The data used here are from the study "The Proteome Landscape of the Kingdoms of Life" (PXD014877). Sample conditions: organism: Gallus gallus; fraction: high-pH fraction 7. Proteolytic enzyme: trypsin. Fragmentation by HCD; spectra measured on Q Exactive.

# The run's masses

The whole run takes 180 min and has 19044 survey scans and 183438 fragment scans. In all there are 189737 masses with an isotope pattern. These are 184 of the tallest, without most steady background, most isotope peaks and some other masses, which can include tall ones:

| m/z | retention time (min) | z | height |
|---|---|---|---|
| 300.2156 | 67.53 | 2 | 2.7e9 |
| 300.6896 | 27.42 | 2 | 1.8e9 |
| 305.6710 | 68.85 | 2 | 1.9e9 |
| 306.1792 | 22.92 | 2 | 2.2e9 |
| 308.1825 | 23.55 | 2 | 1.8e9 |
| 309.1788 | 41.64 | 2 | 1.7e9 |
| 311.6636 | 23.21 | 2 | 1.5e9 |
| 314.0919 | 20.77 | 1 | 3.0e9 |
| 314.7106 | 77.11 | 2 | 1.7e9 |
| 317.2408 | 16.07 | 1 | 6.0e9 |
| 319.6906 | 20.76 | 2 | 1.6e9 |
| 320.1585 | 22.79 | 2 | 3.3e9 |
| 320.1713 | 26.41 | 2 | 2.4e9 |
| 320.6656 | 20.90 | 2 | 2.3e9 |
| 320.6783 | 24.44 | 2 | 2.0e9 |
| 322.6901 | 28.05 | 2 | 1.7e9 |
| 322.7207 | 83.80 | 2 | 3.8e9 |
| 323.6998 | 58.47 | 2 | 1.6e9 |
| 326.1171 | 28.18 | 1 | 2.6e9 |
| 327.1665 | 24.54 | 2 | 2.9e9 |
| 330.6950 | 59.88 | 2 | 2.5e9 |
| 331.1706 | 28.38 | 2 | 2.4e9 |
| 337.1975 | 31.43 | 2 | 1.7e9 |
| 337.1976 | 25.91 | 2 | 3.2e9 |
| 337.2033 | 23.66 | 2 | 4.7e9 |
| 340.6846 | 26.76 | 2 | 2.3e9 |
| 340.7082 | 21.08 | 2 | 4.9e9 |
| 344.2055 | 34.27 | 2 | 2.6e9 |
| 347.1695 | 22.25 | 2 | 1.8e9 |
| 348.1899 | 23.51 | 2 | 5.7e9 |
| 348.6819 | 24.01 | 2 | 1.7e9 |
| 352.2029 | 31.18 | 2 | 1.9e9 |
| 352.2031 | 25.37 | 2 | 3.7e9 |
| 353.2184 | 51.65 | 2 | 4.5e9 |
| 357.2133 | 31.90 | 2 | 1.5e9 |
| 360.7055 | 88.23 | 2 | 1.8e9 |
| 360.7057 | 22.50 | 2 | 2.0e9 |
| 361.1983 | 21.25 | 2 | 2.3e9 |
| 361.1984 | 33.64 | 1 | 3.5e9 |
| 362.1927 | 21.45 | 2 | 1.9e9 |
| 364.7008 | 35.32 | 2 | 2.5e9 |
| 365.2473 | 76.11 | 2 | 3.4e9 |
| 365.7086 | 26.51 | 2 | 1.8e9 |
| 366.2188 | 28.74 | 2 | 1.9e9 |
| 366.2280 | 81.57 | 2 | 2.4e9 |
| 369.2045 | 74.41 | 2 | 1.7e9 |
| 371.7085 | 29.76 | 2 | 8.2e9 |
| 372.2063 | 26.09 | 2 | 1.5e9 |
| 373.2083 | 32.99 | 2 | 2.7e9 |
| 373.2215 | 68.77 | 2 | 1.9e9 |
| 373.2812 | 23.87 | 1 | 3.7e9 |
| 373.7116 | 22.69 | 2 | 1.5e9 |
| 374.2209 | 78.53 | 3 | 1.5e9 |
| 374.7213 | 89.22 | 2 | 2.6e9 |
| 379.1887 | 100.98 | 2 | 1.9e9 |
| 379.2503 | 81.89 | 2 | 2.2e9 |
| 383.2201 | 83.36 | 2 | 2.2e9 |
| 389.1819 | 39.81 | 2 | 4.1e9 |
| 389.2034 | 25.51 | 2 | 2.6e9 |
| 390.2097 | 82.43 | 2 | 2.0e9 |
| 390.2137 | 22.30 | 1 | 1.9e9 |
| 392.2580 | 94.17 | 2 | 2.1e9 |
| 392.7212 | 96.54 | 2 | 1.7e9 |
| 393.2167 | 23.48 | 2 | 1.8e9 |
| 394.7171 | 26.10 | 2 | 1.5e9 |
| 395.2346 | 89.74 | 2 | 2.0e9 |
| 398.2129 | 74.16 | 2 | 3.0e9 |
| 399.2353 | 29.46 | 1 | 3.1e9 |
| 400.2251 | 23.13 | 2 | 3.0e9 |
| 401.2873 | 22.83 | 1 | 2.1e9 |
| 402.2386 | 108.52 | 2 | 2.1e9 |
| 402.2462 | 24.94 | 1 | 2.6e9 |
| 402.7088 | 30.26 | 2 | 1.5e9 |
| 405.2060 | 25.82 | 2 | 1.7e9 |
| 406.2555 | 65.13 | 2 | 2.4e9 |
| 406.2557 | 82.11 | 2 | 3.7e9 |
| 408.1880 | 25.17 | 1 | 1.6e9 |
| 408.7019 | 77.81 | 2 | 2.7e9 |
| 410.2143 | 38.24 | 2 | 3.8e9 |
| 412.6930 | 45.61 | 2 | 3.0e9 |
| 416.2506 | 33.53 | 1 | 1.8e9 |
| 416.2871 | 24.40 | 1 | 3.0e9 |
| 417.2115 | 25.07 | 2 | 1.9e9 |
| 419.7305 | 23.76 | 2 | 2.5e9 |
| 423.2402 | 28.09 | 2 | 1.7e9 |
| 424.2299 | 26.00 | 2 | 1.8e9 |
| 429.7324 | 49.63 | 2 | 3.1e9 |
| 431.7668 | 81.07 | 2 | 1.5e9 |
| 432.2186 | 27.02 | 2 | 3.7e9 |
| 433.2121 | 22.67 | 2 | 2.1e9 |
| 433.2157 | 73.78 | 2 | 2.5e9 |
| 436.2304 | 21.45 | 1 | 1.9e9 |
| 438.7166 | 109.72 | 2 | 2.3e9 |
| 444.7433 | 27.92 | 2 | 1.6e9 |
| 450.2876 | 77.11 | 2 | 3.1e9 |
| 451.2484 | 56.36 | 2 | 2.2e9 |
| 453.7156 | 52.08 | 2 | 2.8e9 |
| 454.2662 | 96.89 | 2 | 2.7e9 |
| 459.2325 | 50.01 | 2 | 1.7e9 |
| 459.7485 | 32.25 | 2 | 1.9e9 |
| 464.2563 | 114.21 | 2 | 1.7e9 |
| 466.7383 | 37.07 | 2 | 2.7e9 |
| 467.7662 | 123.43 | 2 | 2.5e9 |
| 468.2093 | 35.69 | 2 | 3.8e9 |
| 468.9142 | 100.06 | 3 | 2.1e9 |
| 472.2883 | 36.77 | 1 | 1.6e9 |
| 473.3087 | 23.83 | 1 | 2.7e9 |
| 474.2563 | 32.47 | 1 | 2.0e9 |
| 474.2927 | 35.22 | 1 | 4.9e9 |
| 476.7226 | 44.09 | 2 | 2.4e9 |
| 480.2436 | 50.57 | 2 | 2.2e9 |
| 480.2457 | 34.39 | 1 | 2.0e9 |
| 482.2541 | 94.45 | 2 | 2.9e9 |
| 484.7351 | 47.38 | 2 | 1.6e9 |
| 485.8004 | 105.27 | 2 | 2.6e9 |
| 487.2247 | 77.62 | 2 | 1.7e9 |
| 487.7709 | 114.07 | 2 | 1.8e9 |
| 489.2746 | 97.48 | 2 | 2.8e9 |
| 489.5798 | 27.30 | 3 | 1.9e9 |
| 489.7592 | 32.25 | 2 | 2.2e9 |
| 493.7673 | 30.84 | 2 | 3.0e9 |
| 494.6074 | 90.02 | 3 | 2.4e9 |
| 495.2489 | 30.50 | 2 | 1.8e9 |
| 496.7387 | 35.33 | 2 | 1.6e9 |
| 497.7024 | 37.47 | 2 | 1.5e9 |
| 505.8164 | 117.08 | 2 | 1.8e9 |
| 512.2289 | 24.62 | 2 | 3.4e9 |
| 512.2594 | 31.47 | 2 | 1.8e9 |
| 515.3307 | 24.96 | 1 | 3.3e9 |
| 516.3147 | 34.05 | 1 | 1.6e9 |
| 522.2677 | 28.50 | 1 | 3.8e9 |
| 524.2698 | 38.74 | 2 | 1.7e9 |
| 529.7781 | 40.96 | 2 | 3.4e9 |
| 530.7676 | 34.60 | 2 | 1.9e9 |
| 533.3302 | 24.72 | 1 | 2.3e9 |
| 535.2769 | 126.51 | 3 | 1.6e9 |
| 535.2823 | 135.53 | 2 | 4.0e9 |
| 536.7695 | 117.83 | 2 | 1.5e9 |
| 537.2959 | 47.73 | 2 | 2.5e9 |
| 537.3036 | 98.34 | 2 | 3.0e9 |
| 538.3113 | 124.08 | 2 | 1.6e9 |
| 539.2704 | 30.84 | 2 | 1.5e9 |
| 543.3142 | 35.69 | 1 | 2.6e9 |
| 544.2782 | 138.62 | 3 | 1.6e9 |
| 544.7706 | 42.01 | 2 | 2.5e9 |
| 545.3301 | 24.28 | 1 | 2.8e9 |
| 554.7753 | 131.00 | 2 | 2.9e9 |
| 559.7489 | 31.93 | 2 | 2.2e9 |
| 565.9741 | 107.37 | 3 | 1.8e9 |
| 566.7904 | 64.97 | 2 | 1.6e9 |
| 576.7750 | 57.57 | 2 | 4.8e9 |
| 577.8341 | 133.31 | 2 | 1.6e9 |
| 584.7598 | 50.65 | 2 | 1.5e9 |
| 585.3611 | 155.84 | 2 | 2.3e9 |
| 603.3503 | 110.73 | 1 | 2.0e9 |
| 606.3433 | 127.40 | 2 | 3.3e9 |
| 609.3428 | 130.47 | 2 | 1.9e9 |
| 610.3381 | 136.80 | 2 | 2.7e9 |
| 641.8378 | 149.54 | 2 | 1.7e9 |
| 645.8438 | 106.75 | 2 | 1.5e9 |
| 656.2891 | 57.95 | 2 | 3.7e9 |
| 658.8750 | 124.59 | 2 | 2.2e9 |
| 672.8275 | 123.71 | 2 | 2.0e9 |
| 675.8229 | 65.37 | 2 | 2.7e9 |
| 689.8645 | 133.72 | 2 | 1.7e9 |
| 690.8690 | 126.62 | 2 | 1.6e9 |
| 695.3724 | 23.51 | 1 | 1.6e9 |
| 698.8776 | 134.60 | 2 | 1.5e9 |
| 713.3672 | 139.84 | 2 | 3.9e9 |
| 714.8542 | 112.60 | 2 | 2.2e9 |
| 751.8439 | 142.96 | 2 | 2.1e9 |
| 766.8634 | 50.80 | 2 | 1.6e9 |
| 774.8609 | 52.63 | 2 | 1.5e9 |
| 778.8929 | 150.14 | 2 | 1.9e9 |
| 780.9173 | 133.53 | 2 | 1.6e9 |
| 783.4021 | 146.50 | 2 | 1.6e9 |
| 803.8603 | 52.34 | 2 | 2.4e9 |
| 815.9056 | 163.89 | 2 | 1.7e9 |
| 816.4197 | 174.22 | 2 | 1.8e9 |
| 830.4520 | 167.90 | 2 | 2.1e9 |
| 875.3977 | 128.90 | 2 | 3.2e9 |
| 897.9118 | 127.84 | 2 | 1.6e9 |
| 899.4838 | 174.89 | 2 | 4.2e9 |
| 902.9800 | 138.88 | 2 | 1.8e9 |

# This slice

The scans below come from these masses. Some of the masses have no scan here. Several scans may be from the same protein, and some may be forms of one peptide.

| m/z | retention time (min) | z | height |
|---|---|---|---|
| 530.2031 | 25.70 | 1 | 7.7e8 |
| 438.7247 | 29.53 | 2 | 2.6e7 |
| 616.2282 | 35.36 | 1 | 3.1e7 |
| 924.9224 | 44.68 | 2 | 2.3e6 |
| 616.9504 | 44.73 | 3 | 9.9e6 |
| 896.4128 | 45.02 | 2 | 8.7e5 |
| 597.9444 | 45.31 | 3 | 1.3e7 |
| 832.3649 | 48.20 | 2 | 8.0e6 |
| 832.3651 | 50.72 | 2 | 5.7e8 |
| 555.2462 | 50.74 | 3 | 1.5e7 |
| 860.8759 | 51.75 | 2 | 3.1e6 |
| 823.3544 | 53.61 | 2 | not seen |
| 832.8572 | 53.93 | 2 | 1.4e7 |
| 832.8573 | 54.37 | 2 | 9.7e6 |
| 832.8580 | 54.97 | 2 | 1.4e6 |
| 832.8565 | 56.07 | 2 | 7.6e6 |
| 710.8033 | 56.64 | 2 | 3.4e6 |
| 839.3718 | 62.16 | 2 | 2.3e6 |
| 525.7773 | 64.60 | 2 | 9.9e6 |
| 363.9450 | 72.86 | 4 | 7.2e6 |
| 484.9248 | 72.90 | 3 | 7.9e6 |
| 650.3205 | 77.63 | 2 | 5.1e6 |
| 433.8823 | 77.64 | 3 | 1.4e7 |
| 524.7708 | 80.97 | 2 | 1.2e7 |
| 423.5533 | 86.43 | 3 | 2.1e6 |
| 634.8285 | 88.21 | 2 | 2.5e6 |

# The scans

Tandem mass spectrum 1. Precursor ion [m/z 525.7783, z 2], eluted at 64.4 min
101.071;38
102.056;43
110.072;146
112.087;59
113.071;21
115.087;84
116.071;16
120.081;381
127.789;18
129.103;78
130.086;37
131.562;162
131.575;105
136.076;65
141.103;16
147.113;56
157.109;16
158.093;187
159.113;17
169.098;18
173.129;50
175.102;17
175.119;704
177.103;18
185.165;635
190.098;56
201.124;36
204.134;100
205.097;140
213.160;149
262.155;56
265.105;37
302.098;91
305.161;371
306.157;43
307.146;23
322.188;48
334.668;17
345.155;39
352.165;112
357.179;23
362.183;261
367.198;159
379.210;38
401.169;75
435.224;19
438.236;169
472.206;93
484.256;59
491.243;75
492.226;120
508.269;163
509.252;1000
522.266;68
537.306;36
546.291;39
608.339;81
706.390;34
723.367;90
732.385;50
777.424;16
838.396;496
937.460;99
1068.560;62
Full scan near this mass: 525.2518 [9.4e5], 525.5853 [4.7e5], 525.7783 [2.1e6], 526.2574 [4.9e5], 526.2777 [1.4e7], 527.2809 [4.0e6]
Potential peptides:
1) LVDDAVAYGK	99%
From: Transaldolase (RCJMB04_9n21, Q5ZKN8)
Assignments:
ion	m/z
a2	185.165
y8	838.396
y7^2+	362.183
y4	438.236
y3	367.198
b2	213.160
y2	204.134
y9	937.460
internal-DDA	302.098
y7	723.367
y6	608.339
y1-H2O	129.103
internal-VDDA	401.169
immonium Y	136.076
y1	147.113
y1-NH3	130.086
y5	537.306
internal-DAVA	357.179

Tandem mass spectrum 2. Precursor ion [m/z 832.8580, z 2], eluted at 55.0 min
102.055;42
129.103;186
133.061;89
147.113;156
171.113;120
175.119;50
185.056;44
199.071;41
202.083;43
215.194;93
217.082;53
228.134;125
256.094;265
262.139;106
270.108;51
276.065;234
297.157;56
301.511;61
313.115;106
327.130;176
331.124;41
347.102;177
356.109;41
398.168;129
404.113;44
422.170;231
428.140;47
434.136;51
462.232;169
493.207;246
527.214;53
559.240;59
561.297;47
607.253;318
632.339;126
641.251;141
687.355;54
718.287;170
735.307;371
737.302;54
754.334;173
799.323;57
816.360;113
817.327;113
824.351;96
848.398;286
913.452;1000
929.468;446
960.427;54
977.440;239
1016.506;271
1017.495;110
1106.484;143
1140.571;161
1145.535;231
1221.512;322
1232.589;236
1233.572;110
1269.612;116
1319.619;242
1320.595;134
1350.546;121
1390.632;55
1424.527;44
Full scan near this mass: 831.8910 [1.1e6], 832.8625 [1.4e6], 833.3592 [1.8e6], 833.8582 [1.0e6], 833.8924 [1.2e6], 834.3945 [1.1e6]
Potential peptides:
1) LGGSEDEQ[Deamidated]IQNAC[Carbamidomethyl]DK	99%
From: Transaldolase (RCJMB04_9n21, Q5ZKN8)
Assignments:
ion	m/z
y6	735.307
y10	1221.512
y5	607.253
y7	848.398
y4	493.207
y8	977.440
y3	422.170
y1-H2O	129.103
internal-AC[Carbamidomethyl]D	347.102
y6-NH3	718.287
y1	147.113
y9	1106.484
b3	228.134
y11	1350.546
b2	171.113
b8	817.327
y2	262.139
precursor-NH3^2+	824.351
b6	559.240
b8-H2O	799.323
b4-H2O	297.157
y8-NH3	960.427
internal-GGS	202.083
immonium E	102.055
internal-GGSE	331.124

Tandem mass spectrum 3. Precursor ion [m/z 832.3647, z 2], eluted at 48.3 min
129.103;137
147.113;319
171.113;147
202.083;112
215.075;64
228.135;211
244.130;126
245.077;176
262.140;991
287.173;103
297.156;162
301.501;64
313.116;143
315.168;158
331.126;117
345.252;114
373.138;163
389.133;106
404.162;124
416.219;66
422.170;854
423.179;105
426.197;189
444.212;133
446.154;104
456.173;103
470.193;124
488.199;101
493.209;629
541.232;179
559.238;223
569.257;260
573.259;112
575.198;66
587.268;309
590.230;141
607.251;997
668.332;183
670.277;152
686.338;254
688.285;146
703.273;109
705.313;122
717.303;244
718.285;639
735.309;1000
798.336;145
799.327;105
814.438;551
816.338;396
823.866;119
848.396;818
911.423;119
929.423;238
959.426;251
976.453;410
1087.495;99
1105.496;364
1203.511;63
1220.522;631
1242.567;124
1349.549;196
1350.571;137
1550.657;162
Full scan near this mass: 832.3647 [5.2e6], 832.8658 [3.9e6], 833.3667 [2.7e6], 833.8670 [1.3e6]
Compared with scan 2, this peptide measures about 0.99 Da lighter. The peaks in common include scan 2's b6, y1, y2, y3, y4, y5, y6 and y7. Moved by the same mass: that scan's b8 to 816.338, y8 to 976.453, y9 to 1105.496, y10 to 1220.522.
Potential peptides:
1) LGGSEDEQIQNAC[Carbamidomethyl]DK	99%
From: Transaldolase (RCJMB04_9n21, Q5ZKN8)
Assignments:
ion	m/z
y6	735.309
y5	607.251
y2	262.140
y3	422.170
y7	848.396
y6-NH3	718.285
y10	1220.522
y4	493.209
y8	976.453
b8	816.338
y9	1105.496
y1	147.113
y8-NH3	959.426
y6-H2O	717.303
b9	929.423
b6	559.238
b3	228.135
b5-H2O	426.197
b6-H2O	541.232
internal-ED	245.077
internal-DEQ	373.138
b4-H2O	297.156
y14	1550.657
b4	315.168
b7-H2O	670.277
b2	171.113
b7	688.285
b8-H2O	798.336
y5-NH3	590.230
y1-H2O	129.103
b5	444.212
y2-H2O	244.130
b12	1242.567
y3-H2O	404.162
internal-GGSE	331.126
internal-GGS	202.083
internal-GSED	389.133
a4	287.173
y9-H2O	1087.495

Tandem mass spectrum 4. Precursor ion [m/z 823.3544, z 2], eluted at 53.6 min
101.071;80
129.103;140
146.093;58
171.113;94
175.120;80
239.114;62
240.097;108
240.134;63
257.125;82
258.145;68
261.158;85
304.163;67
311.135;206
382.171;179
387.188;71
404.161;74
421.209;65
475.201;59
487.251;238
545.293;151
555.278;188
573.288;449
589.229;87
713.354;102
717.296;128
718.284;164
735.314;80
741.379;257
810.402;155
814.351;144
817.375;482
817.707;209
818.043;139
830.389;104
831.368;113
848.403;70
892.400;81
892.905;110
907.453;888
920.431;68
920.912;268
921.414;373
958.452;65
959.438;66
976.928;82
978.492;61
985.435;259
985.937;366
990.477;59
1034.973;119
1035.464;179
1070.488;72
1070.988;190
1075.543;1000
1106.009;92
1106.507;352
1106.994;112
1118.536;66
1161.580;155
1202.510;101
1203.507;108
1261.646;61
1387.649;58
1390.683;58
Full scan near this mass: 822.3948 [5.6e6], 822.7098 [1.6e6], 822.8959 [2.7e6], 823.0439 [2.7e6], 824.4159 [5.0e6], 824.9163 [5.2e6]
Potential peptides: no peptide assigned

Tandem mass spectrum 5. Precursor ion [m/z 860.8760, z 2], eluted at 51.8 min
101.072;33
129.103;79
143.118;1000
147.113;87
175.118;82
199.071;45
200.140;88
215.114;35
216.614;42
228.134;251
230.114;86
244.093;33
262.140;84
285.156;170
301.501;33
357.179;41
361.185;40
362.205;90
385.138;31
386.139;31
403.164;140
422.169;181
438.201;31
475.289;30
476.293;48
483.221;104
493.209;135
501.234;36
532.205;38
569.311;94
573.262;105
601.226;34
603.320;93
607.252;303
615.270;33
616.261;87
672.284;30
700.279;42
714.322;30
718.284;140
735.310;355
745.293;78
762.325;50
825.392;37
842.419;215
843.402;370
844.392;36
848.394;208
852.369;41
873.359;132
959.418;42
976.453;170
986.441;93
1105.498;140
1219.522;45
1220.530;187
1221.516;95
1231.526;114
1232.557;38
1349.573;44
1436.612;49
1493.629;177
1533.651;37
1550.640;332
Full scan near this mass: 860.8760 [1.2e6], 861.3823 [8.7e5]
Relative to scan 3, this peptide measures about 57.02 Da heavier. Recurring here: that scan's y4, y5, y6, y7, y8, y9, y10 and y14. Shifted by that mass: that scan's b2 to 228.134, b3 to 285.156, b5 to 501.234, b6 to 616.261, b8 to 873.359.
Potential peptides:
1) [Carbamidomethyl]-LGGSEDEQIQNAC[Carbamidomethyl]DK	85%
From: Transaldolase (RCJMB04_9n21, Q5ZKN8)
Assignments:
ion	m/z
a1	143.118
y6	735.310
y14	1550.640
y5	607.252
b2	228.134
y7	848.394
y10	1220.530
y3	422.169
y13	1493.629
y8	976.453
b3	285.156
y6-NH3	718.284
y9	1105.498
y4	493.209
b8	873.359
b5-H2O	483.221
b9	986.441
a2	200.140
y1	147.113
b6	616.261
y2	262.140
y1-H2O	129.103
y12	1436.612
y11	1349.573
y8-NH3	959.418
precursor-NH3^2+	852.369
b5	501.234
immonium Q	101.072

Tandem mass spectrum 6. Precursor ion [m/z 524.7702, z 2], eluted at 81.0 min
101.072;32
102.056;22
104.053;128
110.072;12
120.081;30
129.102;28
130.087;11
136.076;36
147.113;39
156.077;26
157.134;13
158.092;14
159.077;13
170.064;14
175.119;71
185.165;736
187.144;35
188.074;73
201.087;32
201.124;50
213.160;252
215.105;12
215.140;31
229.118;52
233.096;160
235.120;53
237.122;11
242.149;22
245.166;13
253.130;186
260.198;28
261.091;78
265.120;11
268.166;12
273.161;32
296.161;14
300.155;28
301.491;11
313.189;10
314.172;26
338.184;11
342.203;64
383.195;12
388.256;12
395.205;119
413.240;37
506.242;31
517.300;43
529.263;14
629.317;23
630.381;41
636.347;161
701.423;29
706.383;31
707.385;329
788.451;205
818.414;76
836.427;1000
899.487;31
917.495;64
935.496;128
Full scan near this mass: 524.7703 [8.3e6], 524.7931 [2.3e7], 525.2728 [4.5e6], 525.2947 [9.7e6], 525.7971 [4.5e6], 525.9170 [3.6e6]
Potential peptides:
1) MESALEQLK	98%
From: Transaldolase (RCJMB04_9n21, Q5ZKN8)
Assignments:
ion	m/z
y7	788.451
a2	233.096
immonium M	104.053
b2	261.091
y8	917.495
y4	517.300
y5	630.381
y1	147.113
immonium Q	101.072
y8-H2O	899.487
y6	701.423
y2	260.198
y1-H2O	129.102
immonium E	102.056
y3	388.256
y1-NH3	130.087

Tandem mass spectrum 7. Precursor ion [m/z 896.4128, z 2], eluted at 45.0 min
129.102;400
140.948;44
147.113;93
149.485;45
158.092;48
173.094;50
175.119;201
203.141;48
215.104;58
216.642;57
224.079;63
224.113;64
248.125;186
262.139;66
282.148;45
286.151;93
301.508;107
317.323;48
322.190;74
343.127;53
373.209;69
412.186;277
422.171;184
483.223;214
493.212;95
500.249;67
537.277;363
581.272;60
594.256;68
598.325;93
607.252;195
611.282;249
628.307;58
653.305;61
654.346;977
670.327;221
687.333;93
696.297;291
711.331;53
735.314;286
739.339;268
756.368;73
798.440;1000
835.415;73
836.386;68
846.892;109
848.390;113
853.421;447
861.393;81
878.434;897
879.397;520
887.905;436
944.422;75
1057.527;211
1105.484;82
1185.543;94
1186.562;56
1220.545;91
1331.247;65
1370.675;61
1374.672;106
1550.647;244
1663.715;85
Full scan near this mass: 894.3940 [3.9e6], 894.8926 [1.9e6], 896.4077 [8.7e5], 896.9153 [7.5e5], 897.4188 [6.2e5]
Compared with scan 5, the neutral mass is about 71.07 Da heavier. Shared peaks include scan 5's y3, y4, y5, y6, y7, y9, y10 and y14. Shifted by that mass: scan 5's b6 to 687.333 (b7 here), b8 to 944.422 (b9 here), b9 to 1057.527 (b10 here).
Potential peptides:
1) KLGGSEDEQIQNAC[Carbamidomethyl]DK	99%
From: Transaldolase (RCJMB04_9n21, Q5ZKN8)
Assignments:
ion	m/z
precursor-NH3^2+	887.905
y1-H2O	129.102
y6	735.314
y14	1550.647
b10	1057.527
y5	607.252
y3	422.171
y7	848.390
y4	493.212
y1	147.113
b7	687.333
y10	1220.545
y15	1663.715
y9	1105.484
b9	944.422
y2	262.139
b13	1370.675

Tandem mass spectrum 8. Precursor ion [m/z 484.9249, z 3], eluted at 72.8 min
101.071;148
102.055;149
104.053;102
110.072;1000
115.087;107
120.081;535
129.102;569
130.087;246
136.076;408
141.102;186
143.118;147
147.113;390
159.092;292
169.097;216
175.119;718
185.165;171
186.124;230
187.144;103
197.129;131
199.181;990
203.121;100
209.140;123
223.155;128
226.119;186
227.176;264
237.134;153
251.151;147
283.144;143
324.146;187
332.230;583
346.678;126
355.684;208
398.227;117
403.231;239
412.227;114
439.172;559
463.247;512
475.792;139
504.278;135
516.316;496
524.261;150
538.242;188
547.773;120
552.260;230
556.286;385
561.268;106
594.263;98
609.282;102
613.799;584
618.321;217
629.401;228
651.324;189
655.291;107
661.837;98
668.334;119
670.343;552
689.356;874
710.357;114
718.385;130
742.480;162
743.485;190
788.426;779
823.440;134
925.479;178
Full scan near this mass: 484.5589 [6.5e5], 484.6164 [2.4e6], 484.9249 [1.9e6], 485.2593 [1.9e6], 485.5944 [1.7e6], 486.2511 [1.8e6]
Potential peptides:
1) ILDWHVANGDK[Carbamidomethyl]K	90%
From: Transaldolase (RCJMB04_9n21, Q5ZKN8)
Assignments:
ion	m/z
immonium H	110.072
a2	199.181
y6	689.356
y7	788.426
y10^2+	613.799
y2	332.230
y1-H2O	129.102
internal-DWH	439.172
y11^2+	670.343
y8^2+	463.247
y1	147.113
y9^2+	556.286
immonium W	159.092
b2	227.176
y1-NH3	130.087
internal-LDWH	552.260
y5	618.321
internal-DWHV	538.242
internal-WH	324.146
y8	925.479
internal-HV	237.134
y4	504.278
internal-HV-CO	209.140
y9-NH3^2+	547.773
b10^2+	561.268

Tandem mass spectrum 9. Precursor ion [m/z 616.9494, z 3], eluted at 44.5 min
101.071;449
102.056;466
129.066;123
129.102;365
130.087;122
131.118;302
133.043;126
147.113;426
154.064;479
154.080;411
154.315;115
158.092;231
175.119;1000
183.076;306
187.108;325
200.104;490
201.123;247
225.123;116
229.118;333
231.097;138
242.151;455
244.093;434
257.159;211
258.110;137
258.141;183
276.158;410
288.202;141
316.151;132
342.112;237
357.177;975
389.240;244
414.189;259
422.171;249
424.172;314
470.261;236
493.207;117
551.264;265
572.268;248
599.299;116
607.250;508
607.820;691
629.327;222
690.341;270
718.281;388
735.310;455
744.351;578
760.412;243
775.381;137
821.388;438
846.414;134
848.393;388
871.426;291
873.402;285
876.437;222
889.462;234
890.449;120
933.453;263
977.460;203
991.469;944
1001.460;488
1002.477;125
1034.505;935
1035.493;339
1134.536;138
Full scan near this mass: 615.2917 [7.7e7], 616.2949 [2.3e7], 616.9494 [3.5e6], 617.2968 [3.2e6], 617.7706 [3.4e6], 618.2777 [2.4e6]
Potential peptides:
1) K[Carbamidomethyl]LGGSEDEQIQNAC[Carbamidomethyl]DK	35%
2) KLGGSE[Carbamidomethyl]DEQIQNAC[Carbamidomethyl]DK	30%
Localization is not certain.
From: Transaldolase (RCJMB04_9n21, Q5ZKN8), if the peptide is right
Assignments (top candidate):
ion	m/z
b7	744.351
y5	607.250
b9	1001.460
immonium E	102.056
y6	735.310
immonium Q	101.071
y1	147.113
y6-NH3	718.281
y7	848.393
y1-H2O	129.102
b8	873.402
y3	422.171
b6	629.327
immonium C(cam)	133.043
y1-NH3	130.087
y4	493.207

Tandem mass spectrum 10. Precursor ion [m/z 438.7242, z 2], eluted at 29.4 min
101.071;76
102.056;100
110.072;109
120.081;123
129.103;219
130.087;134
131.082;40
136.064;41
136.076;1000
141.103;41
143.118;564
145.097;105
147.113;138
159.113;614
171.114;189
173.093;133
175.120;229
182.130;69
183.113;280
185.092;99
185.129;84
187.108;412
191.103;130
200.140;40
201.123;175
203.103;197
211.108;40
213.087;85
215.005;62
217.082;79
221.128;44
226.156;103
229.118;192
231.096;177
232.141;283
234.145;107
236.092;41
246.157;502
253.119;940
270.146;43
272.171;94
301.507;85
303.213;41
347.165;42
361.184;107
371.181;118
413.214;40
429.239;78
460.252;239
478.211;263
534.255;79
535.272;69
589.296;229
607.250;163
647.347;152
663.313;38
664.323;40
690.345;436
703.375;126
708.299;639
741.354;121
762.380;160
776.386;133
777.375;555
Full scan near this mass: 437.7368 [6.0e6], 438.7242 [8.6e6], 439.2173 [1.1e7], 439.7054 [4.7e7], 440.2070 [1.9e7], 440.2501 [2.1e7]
Potential peptides:
1) VSTEVDAR	99%
From: Transaldolase (RCJMB04_9n21, Q5ZKN8) (or a close relative)
Assignments:
ion	m/z
a2	159.113
y7	777.375
y2	246.157
y6	690.345
b2	187.108
y4	460.252
y1	175.120
y5	589.296
y3	361.184
immonium E	102.056
b3-H2O	270.146

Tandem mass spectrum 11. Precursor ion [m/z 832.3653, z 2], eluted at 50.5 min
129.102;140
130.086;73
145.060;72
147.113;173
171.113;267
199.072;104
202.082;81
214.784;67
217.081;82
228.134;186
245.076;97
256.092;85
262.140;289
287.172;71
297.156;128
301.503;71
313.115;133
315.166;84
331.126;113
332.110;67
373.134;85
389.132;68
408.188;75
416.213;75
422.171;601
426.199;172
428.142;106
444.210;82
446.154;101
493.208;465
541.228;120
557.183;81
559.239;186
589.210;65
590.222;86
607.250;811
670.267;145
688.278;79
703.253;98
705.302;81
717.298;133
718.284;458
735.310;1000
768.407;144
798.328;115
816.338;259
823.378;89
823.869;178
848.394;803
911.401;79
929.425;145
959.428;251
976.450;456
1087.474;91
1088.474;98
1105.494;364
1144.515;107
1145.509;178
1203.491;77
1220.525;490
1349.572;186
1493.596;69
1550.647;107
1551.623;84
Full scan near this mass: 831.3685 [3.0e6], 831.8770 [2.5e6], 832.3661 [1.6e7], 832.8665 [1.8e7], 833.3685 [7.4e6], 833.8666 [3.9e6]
The same precursor as scan 3, but 2 min later. Recurring here: scan 3's y4, y5, y6, y7, y8, y9, y10 and y14.
Potential peptides:
1) LGGSEDEQIQNAC[Carbamidomethyl]DK	99%
From: Transaldolase (RCJMB04_9n21, Q5ZKN8)
Assignments:
ion	m/z
y6	735.310
y5	607.250
y7	848.394
y3	422.171
y10	1220.525
y4	493.208
y6-NH3	718.284
y8	976.450
y9	1105.494
y2	262.140
b2	171.113
b8	816.338
y8-NH3	959.428
y11	1349.572
b6	559.239
b3	228.134
y1	147.113
b5-H2O	426.199
b9	929.425
b7-H2O	670.267
y1-H2O	129.102
y6-H2O	717.298
b4-H2O	297.156
b6-H2O	541.228
b8-H2O	798.328
internal-GGSE	331.126
y14	1550.647
internal-SE-H2O	199.072
y9-NH3	1088.474
internal-ED	245.076
y5-NH3	590.222
internal-DEQ	373.134
b4	315.166
b5	444.210
internal-SE	217.081
internal-GGS	202.082
b7	688.278
y10-NH3	1203.491
a5	416.213
y1-NH3	130.086
internal-GS	145.060
a4	287.172
internal-GSED	389.132
internal-SED	332.110

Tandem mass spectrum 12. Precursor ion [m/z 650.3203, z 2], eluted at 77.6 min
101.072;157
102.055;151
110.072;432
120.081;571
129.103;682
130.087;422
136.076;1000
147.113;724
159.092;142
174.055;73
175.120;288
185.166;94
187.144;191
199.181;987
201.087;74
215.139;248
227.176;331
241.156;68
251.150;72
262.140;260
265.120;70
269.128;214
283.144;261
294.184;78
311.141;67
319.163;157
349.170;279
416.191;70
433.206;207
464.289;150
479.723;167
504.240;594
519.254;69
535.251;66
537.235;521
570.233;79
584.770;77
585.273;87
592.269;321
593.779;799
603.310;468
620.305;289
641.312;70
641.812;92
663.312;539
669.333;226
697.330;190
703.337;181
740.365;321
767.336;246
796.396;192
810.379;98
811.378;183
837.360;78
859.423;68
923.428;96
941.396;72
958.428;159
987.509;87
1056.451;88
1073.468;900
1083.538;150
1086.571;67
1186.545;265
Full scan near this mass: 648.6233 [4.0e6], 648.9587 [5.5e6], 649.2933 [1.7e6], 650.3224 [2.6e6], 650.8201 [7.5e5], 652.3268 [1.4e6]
Against scan 8, this peptide measures about 153.13 Da lighter. Recurring here: scan 8's b2 and y1. Shifted by that mass, divided by the ion's charge: scan 8's y9^2+ to 479.723 (y8^2+ here), y10^2+ to 537.235 (y9^2+ here), y11^2+ to 593.779 (y10^2+ here).
Potential peptides:
1) ILDW[Dioxidation]HVANGDK	90%
From: Transaldolase (RCJMB04_9n21, Q5ZKN8)
Assignments:
ion	m/z
a2	199.181
y9	1073.468
y10^2+	593.779
y1	147.113
y1-H2O	129.103
y5	504.240
y9^2+	537.235
y6	603.310
immonium H	110.072
y1-NH3	130.087
b2	227.176
y7	740.365
b5^2+	349.170
y10	1186.545
y2	262.140
a5	669.333
y4	433.206
b6	796.396
b5	697.330
y8^2+	479.723
y8	958.428
y3	319.163
immonium W	159.092
precursor-NH3^2+	641.812
y9-NH3	1056.451
y10-NH3^2+	585.273
internal-DW[Dioxidation]HV	570.233
y10-H2O^2+	584.770
y8-NH3	941.396
precursor-H2O^2+	641.312

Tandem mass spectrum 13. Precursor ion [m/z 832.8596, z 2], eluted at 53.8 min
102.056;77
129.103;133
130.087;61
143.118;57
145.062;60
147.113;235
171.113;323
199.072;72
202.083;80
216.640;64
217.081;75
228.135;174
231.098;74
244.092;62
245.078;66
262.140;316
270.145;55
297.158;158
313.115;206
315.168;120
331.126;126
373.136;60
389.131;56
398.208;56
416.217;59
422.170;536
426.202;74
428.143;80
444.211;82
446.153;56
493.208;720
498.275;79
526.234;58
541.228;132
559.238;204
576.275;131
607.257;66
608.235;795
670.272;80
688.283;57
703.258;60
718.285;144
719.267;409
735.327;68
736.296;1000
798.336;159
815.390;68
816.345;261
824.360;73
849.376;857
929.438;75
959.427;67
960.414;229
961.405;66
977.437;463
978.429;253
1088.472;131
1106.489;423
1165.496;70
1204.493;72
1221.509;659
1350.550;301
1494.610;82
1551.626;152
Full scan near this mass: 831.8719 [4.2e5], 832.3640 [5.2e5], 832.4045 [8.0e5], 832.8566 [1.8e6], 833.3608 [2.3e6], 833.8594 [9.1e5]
Same precursor as scan 2. A modification may sit on another residue here, which would move the fragments between the two sites. Recurring here: scan 2's y1, y2, y3, y4, y8, y9, y10 and y11.
Potential peptides:
1) LGGSEDEQIQN[Deamidated]AC[Carbamidomethyl]DK	98%
From: Transaldolase (RCJMB04_9n21, Q5ZKN8)
Assignments:
ion	m/z
y6	736.296
y7	849.376
y5	608.235
y4	493.208
y10	1221.509
y3	422.170
y8	977.437
y9	1106.489
y6-NH3	719.267
b2	171.113
y2	262.140
y11	1350.550
b8	816.345
y1	147.113
y8-NH3	960.414
b6	559.238
b3	228.135
b8-H2O	798.336
b4-H2O	297.158
y14	1551.626
y6-H2O	718.285
y1-H2O	129.103
b6-H2O	541.228
y9-H2O	1088.472
internal-GGSE	331.126
b4	315.168
b5	444.211
y13	1494.610
internal-GGS	202.083
b7-H2O	670.272
immonium E	102.056
internal-SE	217.081
b5-H2O	426.202
y10-NH3	1204.493
internal-SE-H2O	199.072
y8-H2O	959.427
internal-ED	245.078
internal-QN[Deamidated]	244.092
y1-NH3	130.087
internal-GS	145.062
internal-DEQ	373.136
a5	416.217
a2	143.118
b7	688.283
internal-GSED	389.131

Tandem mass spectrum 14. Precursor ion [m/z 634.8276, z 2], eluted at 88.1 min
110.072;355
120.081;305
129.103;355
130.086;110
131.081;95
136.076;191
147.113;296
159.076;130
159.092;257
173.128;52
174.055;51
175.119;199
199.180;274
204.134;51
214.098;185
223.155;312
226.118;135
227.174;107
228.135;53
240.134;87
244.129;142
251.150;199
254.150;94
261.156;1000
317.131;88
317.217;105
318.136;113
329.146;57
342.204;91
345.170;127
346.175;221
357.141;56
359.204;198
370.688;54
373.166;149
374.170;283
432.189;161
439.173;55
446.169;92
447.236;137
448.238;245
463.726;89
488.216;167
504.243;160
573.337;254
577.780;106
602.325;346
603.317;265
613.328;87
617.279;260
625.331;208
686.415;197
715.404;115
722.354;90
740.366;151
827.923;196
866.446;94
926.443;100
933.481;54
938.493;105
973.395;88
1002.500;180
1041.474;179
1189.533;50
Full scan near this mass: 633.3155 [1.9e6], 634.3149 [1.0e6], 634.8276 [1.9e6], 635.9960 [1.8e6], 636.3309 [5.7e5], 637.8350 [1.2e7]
Potential peptides:
1) ILDWHVANGDK with an M+1 precursor	99%
From: Transaldolase (RCJMB04_9n21, Q5ZKN8)
Assignments:
ion	m/z
immonium H	110.072
y1-H2O	129.103
y1	147.113
a2	199.180
y6	603.317
immonium W	159.092
precursor-H2O^2+	625.331
y9	1041.474
y5	504.243
y7	740.366
y2-H2O	244.129
y1-NH3	130.086
b2	227.174
y10^2+	577.780
y8	926.443
b3	342.204
y7-H2O	722.354
y8^2+	463.726
internal-DWH	439.173
y7^2+	370.688

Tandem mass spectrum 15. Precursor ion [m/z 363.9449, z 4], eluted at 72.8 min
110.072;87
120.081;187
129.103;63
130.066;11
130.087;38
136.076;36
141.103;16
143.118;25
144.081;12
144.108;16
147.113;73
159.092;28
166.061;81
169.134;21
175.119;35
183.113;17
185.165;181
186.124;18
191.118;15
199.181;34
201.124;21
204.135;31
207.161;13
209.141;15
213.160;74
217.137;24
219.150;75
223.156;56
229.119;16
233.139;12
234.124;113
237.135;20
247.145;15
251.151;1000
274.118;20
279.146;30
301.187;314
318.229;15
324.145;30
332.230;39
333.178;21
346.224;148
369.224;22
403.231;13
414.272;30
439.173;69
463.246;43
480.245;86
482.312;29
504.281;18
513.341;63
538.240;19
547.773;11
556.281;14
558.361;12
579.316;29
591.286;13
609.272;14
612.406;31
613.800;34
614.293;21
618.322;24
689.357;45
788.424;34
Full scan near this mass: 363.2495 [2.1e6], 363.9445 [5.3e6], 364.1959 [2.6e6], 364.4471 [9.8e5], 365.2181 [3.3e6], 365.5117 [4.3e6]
Potential peptides:
1) ILDWHVANGDK[Carbamidomethyl]K	40%
From: Transaldolase (RCJMB04_9n21, Q5ZKN8), if the peptide is right
Assignments:
ion	m/z
immonium H	110.072
y1	147.113
y1-H2O	129.103
y6	689.357
y8^2+	463.246
y2	332.230
y1-NH3	130.087
a2	199.181
y10^2+	613.800
y7	788.424
immonium W	159.092
y5	618.322
b5^2+	333.178
y4	504.281
y9^2+	556.281
y9-NH3^2+	547.773

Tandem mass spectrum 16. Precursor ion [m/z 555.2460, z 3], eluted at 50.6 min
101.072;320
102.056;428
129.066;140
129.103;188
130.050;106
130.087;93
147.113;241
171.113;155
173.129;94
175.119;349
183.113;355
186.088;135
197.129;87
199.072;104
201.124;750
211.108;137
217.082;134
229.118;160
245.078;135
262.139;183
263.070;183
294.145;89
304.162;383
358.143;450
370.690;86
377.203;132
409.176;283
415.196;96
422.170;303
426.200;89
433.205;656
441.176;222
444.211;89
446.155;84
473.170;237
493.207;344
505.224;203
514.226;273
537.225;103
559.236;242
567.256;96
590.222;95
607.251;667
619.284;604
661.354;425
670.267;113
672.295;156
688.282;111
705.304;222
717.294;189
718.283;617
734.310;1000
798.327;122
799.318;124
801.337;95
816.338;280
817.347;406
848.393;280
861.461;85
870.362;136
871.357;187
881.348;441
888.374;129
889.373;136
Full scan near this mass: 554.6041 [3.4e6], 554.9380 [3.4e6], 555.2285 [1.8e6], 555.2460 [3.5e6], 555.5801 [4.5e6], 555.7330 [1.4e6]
Same neutral mass as scan 11, at another charge and at about the same time. Recurring here: scan 11's b7, b8, y1, y2, y3, y4, y5 and y7.
Potential peptides:
1) LGGSEDEQIQNAC[Carbamidomethyl]DK	99%
From: Transaldolase (RCJMB04_9n21, Q5ZKN8)
Assignments:
ion	m/z
y5	607.251
y6-NH3	718.283
immonium E	102.056
y4	493.207
immonium Q	101.072
y3	422.170
b8	816.338
y7	848.393
b6	559.236
y1	147.113
y6-H2O	717.294
y1-H2O	129.103
y2	262.139
b2	171.113
b8-NH3	799.318
b8-H2O	798.327
b7-H2O	670.267
b7	688.282
y5-NH3	590.222
y1-NH3	130.087
b5-H2O	426.200
b5	444.211

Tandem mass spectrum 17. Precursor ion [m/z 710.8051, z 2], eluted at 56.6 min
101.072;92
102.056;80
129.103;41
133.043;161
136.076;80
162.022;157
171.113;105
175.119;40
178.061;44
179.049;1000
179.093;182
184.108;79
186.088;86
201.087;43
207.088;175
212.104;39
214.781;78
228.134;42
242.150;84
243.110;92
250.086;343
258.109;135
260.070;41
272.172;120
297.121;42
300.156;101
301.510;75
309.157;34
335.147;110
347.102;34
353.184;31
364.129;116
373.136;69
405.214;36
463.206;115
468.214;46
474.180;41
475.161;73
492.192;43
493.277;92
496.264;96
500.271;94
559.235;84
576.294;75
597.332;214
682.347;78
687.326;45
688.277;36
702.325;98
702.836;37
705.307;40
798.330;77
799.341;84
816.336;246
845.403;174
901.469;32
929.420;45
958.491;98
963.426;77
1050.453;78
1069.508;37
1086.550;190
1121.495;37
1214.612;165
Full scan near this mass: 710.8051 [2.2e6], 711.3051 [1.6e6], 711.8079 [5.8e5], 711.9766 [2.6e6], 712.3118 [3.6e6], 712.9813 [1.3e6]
Against scan 3, this peptide measures about 243.12 Da lighter. Shared peaks include that scan's b2, b3, b6, b7, b8 and b9. Shifted by that mass: that scan's y3 to 179.049 (y1 here), y4 to 250.086 (y2 here), y5 to 364.129 (y3 here), y6 to 492.192 (y4 here).
Potential peptides:
1) LGGSEDEQIQNAC[Carbamidomethyl]	99%
From: Transaldolase (RCJMB04_9n21, Q5ZKN8)
Assignments:
ion	m/z
y1	179.049
y2	250.086
b8	816.336
immonium C(cam)	133.043
y3	364.129
b2	171.113
immonium Q	101.072
b6	559.235
immonium E	102.056
b8-H2O	798.330
y4-NH3	475.161
internal-DEQ	373.136
b9	929.420
y4	492.192
b3	228.134
y4-H2O	474.180
b7	688.277
y3-NH3	347.102

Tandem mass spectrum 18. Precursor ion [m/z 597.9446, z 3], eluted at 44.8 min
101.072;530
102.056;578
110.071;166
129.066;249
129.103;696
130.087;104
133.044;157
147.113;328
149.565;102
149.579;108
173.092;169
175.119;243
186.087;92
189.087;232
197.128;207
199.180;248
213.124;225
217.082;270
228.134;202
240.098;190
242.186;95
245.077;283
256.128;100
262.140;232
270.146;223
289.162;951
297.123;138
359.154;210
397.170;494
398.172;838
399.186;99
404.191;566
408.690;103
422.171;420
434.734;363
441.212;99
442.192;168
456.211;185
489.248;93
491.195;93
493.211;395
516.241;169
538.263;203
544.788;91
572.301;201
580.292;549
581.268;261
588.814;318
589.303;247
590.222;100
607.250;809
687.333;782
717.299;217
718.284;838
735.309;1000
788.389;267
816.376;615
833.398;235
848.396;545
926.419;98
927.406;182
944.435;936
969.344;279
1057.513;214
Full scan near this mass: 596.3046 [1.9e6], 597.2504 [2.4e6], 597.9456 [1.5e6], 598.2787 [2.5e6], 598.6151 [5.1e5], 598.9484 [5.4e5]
Same neutral mass as scan 7, at another charge and at about the same time. Recurring here: that scan's b10, y1, y2, y3, y4, y5, y6 and y7.
Potential peptides:
1) KLGGSEDEQIQNAC[Carbamidomethyl]DK	99%
From: Transaldolase (RCJMB04_9n21, Q5ZKN8)
Assignments:
ion	m/z
y6	735.309
b9	944.435
y6-NH3	718.284
y5	607.250
b7	687.333
y1-H2O	129.103
b8	816.376
immonium E	102.056
y7	848.396
immonium Q	101.072
y3	422.171
y4	493.211
y1	147.113
internal-ED	245.077
internal-SE	217.082
internal-SE-CO	189.087
y2	262.140
y6-H2O	717.299
b10	1057.513
y6-H2O^2+	359.154
internal-LGG	228.134
b6	572.301
b9-NH3	927.406
immonium C(cam)	133.044
y1-NH3	130.087
b8^2+	408.690
y5-NH3	590.222
b9-H2O	926.419
b2	242.186
internal-NA	186.087

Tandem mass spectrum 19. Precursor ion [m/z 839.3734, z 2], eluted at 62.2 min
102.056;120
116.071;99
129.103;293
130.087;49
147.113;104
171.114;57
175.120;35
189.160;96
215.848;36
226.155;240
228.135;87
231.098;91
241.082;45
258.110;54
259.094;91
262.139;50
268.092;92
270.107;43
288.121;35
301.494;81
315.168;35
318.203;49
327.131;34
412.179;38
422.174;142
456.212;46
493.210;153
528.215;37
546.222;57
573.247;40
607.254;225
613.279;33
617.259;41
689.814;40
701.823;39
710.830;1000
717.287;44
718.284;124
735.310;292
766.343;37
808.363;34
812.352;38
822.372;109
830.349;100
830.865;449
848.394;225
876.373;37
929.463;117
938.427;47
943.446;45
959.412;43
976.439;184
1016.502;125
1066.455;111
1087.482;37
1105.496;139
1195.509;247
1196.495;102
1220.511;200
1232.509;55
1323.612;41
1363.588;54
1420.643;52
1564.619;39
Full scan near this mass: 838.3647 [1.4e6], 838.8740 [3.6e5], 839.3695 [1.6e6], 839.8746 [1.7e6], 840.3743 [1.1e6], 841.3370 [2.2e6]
Relative to scan 16, this peptide measures about 14.02 Da heavier. The peaks in common include scan 16's b2, y1, y2, y3, y4, y5 and y7. Shifted by that mass: scan 16's b6 to 573.247, b8 to 830.349.
Potential peptides:
1) LGGSE[Methyl]DEQIQNAC[Carbamidomethyl]DK	90%
From: Transaldolase (RCJMB04_9n21, Q5ZKN8)
Assignments:
ion	m/z
precursor-NH3^2+	830.865
y1-H2O	129.103
y6	735.310
y7	848.394
y5	607.254
y10	1220.511
y8	976.439
y4	493.210
y3	422.174
y9	1105.496
y6-NH3	718.284
immonium E	102.056
y1	147.113
b8	830.349
internal-SE[Methyl]	231.098
internal-E[Methyl]D	259.094
b3	228.135
b2	171.114
internal-EQ	258.110
y11	1363.588
y2	262.139
y1-NH3	130.087
b9	943.446
internal-E[Methyl]D-H2O	241.082
y6-H2O	717.287
internal-GSE[Methyl]-H2O	270.107
y8-NH3	959.412
b6	573.247
b8-H2O	812.352
y9-H2O	1087.482
b4	315.168
internal-GSE[Methyl]	288.121

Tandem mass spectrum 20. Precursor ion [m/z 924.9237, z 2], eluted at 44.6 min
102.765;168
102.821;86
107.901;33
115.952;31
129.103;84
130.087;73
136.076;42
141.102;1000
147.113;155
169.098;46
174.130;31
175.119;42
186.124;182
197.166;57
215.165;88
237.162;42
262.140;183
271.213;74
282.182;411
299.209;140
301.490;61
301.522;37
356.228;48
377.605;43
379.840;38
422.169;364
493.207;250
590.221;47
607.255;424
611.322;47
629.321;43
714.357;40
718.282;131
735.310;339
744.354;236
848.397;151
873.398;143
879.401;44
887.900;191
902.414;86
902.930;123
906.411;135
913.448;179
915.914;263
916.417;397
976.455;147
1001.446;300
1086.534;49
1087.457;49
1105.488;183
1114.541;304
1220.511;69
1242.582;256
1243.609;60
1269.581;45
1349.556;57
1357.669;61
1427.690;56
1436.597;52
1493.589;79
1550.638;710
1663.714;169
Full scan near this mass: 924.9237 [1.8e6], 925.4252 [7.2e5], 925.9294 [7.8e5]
Potential peptides:
1) K[Carbamidomethyl]LGGSEDEQIQNAC[Carbamidomethyl]DK	45%
2) [Carbamidomethyl]-KLGGSEDEQIQNAC[Carbamidomethyl]DK	40%
Localization is not certain.
From: Transaldolase (RCJMB04_9n21, Q5ZKN8)
Assignments (top candidate):
ion	m/z
y14	1550.638
y5	607.255
b2-NH3	282.182
precursor-NH3^2+	916.417
y3	422.169
y6	735.310
b10	1114.541
b9	1001.446
precursor-H2O^2+	915.914
b11	1242.582
y4	493.207
b7	744.354
y2	262.140
y9	1105.488
y15	1663.714
y1	147.113
y7	848.397
y8	976.455
b8	873.398
b2	299.209
y6-NH3	718.282
y1-H2O	129.103
y13	1493.589
a2	271.213
y1-NH3	130.087
y10	1220.511
y11	1349.556
b13	1427.690
y12	1436.597
b3	356.228
y5-NH3	590.221
b6-H2O	611.322
b6	629.321

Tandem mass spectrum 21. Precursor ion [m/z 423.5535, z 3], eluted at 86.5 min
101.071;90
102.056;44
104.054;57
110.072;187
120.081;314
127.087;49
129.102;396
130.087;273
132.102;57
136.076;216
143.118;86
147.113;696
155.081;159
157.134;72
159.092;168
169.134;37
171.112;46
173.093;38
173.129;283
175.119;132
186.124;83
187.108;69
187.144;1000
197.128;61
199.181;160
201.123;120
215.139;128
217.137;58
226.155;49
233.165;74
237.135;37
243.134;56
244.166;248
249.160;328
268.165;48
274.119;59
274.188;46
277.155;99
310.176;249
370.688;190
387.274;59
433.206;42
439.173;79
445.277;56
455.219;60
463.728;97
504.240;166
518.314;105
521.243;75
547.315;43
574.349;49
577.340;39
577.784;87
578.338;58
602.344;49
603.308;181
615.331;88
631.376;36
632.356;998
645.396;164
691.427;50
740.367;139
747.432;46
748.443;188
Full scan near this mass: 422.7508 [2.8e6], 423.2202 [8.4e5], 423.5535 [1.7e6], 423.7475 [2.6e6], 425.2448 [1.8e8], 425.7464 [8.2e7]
Potential peptides:
1) ILDWHVANGDK with an M+1 precursor	99%
From: Transaldolase (RCJMB04_9n21, Q5ZKN8)
Assignments:
ion	m/z
y1	147.113
y1-H2O	129.102
y1-NH3	130.087
y7^2+	370.688
immonium H	110.072
y6	603.308
immonium W	159.092
y5	504.240
a2	199.181
y7	740.367
y8^2+	463.728
y10^2+	577.784
internal-DWH	439.173
y9^2+	521.243
y8-NH3^2+	455.219
y4	433.206

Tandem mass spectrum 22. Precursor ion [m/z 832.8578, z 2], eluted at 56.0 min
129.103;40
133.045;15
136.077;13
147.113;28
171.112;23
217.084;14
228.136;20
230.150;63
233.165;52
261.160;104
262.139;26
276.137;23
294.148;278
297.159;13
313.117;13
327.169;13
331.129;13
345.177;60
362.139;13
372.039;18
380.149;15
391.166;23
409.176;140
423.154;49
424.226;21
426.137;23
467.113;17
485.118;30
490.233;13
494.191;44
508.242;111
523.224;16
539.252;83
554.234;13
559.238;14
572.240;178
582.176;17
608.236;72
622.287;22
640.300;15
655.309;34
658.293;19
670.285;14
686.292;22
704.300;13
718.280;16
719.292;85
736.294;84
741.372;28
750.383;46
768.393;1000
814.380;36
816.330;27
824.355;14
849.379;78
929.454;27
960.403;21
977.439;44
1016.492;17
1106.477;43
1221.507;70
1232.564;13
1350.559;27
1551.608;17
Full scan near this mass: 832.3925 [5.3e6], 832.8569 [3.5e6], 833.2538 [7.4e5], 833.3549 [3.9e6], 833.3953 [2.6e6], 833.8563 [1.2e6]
Potential peptides:
1) LGGSEDEQIQN[Deamidated]AC[Carbamidomethyl]DK	25%
From: Transaldolase (RCJMB04_9n21, Q5ZKN8), if the peptide is right
Assignments:
ion	m/z
y12^2+	719.292
y6	736.294
y7	849.379
y5	608.236
y10	1221.507
y8	977.439
y9	1106.477
y1-H2O	129.103
y1	147.113
b8	816.330
y11	1350.559
y2	262.139
b2	171.112
y8-NH3	960.403
b3	228.136
y14	1551.608
y6-H2O	718.280
immonium C(cam)	133.045
precursor-NH3^2+	824.355
b6	559.238
b4-H2O	297.159

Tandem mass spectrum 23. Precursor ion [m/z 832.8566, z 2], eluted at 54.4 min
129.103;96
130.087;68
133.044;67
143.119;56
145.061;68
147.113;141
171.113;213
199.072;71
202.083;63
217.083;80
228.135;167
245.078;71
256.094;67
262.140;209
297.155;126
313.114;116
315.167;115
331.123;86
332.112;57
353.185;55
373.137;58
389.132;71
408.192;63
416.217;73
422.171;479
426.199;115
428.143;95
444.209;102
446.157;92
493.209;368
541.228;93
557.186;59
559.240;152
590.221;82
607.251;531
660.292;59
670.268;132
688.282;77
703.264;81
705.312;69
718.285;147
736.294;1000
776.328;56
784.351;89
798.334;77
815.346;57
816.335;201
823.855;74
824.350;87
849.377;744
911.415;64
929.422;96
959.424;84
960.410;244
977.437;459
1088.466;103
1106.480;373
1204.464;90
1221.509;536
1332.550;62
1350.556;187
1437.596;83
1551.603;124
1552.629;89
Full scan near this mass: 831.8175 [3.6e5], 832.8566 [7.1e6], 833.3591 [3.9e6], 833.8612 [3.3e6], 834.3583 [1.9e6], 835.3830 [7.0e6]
Same precursor as scan 2. A modification may sit on another residue here, which would move the fragments between the two sites. The peaks in common include that scan's y2, y3, y4, y5, y8, y9, y10 and y11.
Potential peptides:
1) LGGSEDEQIQ[Deamidated]NAC[Carbamidomethyl]DK	95%
From: Transaldolase (RCJMB04_9n21, Q5ZKN8)
Assignments:
ion	m/z
y6	736.294
y7	849.377
y10	1221.509
y5	607.251
y3	422.171
y8	977.437
y9	1106.480
y4	493.209
y8-NH3	960.410
b2	171.113
y2	262.140
b8	816.335
y11	1350.556
b3	228.135
b6	559.240
y6-H2O	718.285
y1	147.113
b7-H2O	670.268
b4-H2O	297.155
b5-H2O	426.199
b4	315.167
y9-H2O	1088.466
b5	444.209
b9	929.422
y1-H2O	129.103
b6-H2O	541.228
precursor-NH3^2+	824.350
internal-GGSE	331.123
y8-H2O	959.424
y12	1437.596
y5-NH3	590.221
internal-SE	217.083
b8-H2O	798.334
b7	688.282
precursor-H2O^2+	823.855
a5	416.217
internal-GSED	389.132
internal-SE-H2O	199.072
internal-ED	245.078
y1-NH3	130.087
internal-GS	145.061
immonium C(cam)	133.044
b9-H2O	911.415
internal-GGS	202.083
y11-H2O	1332.550
internal-DEQ	373.137
internal-SED	332.112
a2	143.119

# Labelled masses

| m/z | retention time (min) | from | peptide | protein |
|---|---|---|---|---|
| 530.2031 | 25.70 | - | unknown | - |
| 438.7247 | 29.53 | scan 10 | VSTEVDAR | Transaldolase (Q5ZKN8) (or a close relative) |
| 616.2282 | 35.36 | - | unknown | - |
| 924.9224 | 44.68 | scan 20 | K[Carbamidomethyl]LGGSEDEQIQNAC[Carbamidomethyl]DK (site uncertain) | Transaldolase (Q5ZKN8) |
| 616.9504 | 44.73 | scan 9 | K[Carbamidomethyl]LGGSEDEQIQNAC[Carbamidomethyl]DK (only a guess) | Transaldolase (Q5ZKN8), if the peptide is right |
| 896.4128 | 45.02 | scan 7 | KLGGSEDEQIQNAC[Carbamidomethyl]DK | Transaldolase (Q5ZKN8) |
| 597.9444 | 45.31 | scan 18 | KLGGSEDEQIQNAC[Carbamidomethyl]DK | Transaldolase (Q5ZKN8) |
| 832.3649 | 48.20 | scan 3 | LGGSEDEQIQNAC[Carbamidomethyl]DK | Transaldolase (Q5ZKN8) |
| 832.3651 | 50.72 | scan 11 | LGGSEDEQIQNAC[Carbamidomethyl]DK | Transaldolase (Q5ZKN8) |
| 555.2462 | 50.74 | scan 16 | LGGSEDEQIQNAC[Carbamidomethyl]DK | Transaldolase (Q5ZKN8) |
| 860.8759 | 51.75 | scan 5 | [Carbamidomethyl]-LGGSEDEQIQNAC[Carbamidomethyl]DK | Transaldolase (Q5ZKN8) |
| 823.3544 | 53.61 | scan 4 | unknown | - |
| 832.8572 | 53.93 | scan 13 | LGGSEDEQIQN[Deamidated]AC[Carbamidomethyl]DK | Transaldolase (Q5ZKN8) |
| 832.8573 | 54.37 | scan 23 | LGGSEDEQIQ[Deamidated]NAC[Carbamidomethyl]DK | Transaldolase (Q5ZKN8) |
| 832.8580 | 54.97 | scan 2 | LGGSEDEQ[Deamidated]IQNAC[Carbamidomethyl]DK | Transaldolase (Q5ZKN8) |
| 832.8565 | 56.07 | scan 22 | LGGSEDEQIQN[Deamidated]AC[Carbamidomethyl]DK (only a guess) | Transaldolase (Q5ZKN8), if the peptide is right |
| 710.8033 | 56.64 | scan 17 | LGGSEDEQIQNAC[Carbamidomethyl] | Transaldolase (Q5ZKN8) |
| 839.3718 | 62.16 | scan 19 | LGGSE[Methyl]DEQIQNAC[Carbamidomethyl]DK | Transaldolase (Q5ZKN8) |
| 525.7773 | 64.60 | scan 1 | LVDDAVAYGK | Transaldolase (Q5ZKN8) |
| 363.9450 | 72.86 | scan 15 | ILDWHVANGDK[Carbamidomethyl]K (only a guess) | Transaldolase (Q5ZKN8), if the peptide is right |
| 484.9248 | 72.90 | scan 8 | ILDWHVANGDK[Carbamidomethyl]K | Transaldolase (Q5ZKN8) |
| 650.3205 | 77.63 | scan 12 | ILDW[Dioxidation]HVANGDK | Transaldolase (Q5ZKN8) |
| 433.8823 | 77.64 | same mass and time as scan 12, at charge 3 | ILDW[Dioxidation]HVANGDK | Transaldolase (Q5ZKN8) |
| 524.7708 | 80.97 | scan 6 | MESALEQLK | Transaldolase (Q5ZKN8) |
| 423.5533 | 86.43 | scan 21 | ILDWHVANGDK with an M+1 precursor | Transaldolase (Q5ZKN8) |
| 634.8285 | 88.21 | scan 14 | ILDWHVANGDK with an M+1 precursor | Transaldolase (Q5ZKN8) |

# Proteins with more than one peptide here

- Scans 1, 2, 3, 5, 6, 7, 8, 10, 11, 12, 13, 14, 16, 17, 18, 19, 20, 21 and 23: 8 peptides of Transaldolase (RCJMB04_9n21, Q5ZKN8). These scans cover residues 11-19, 61-86, 103-110 and 193-204 of its 337 residues. 1 of the peptides could also come from a close relative. Scans 9, 15 and 22 may belong here too.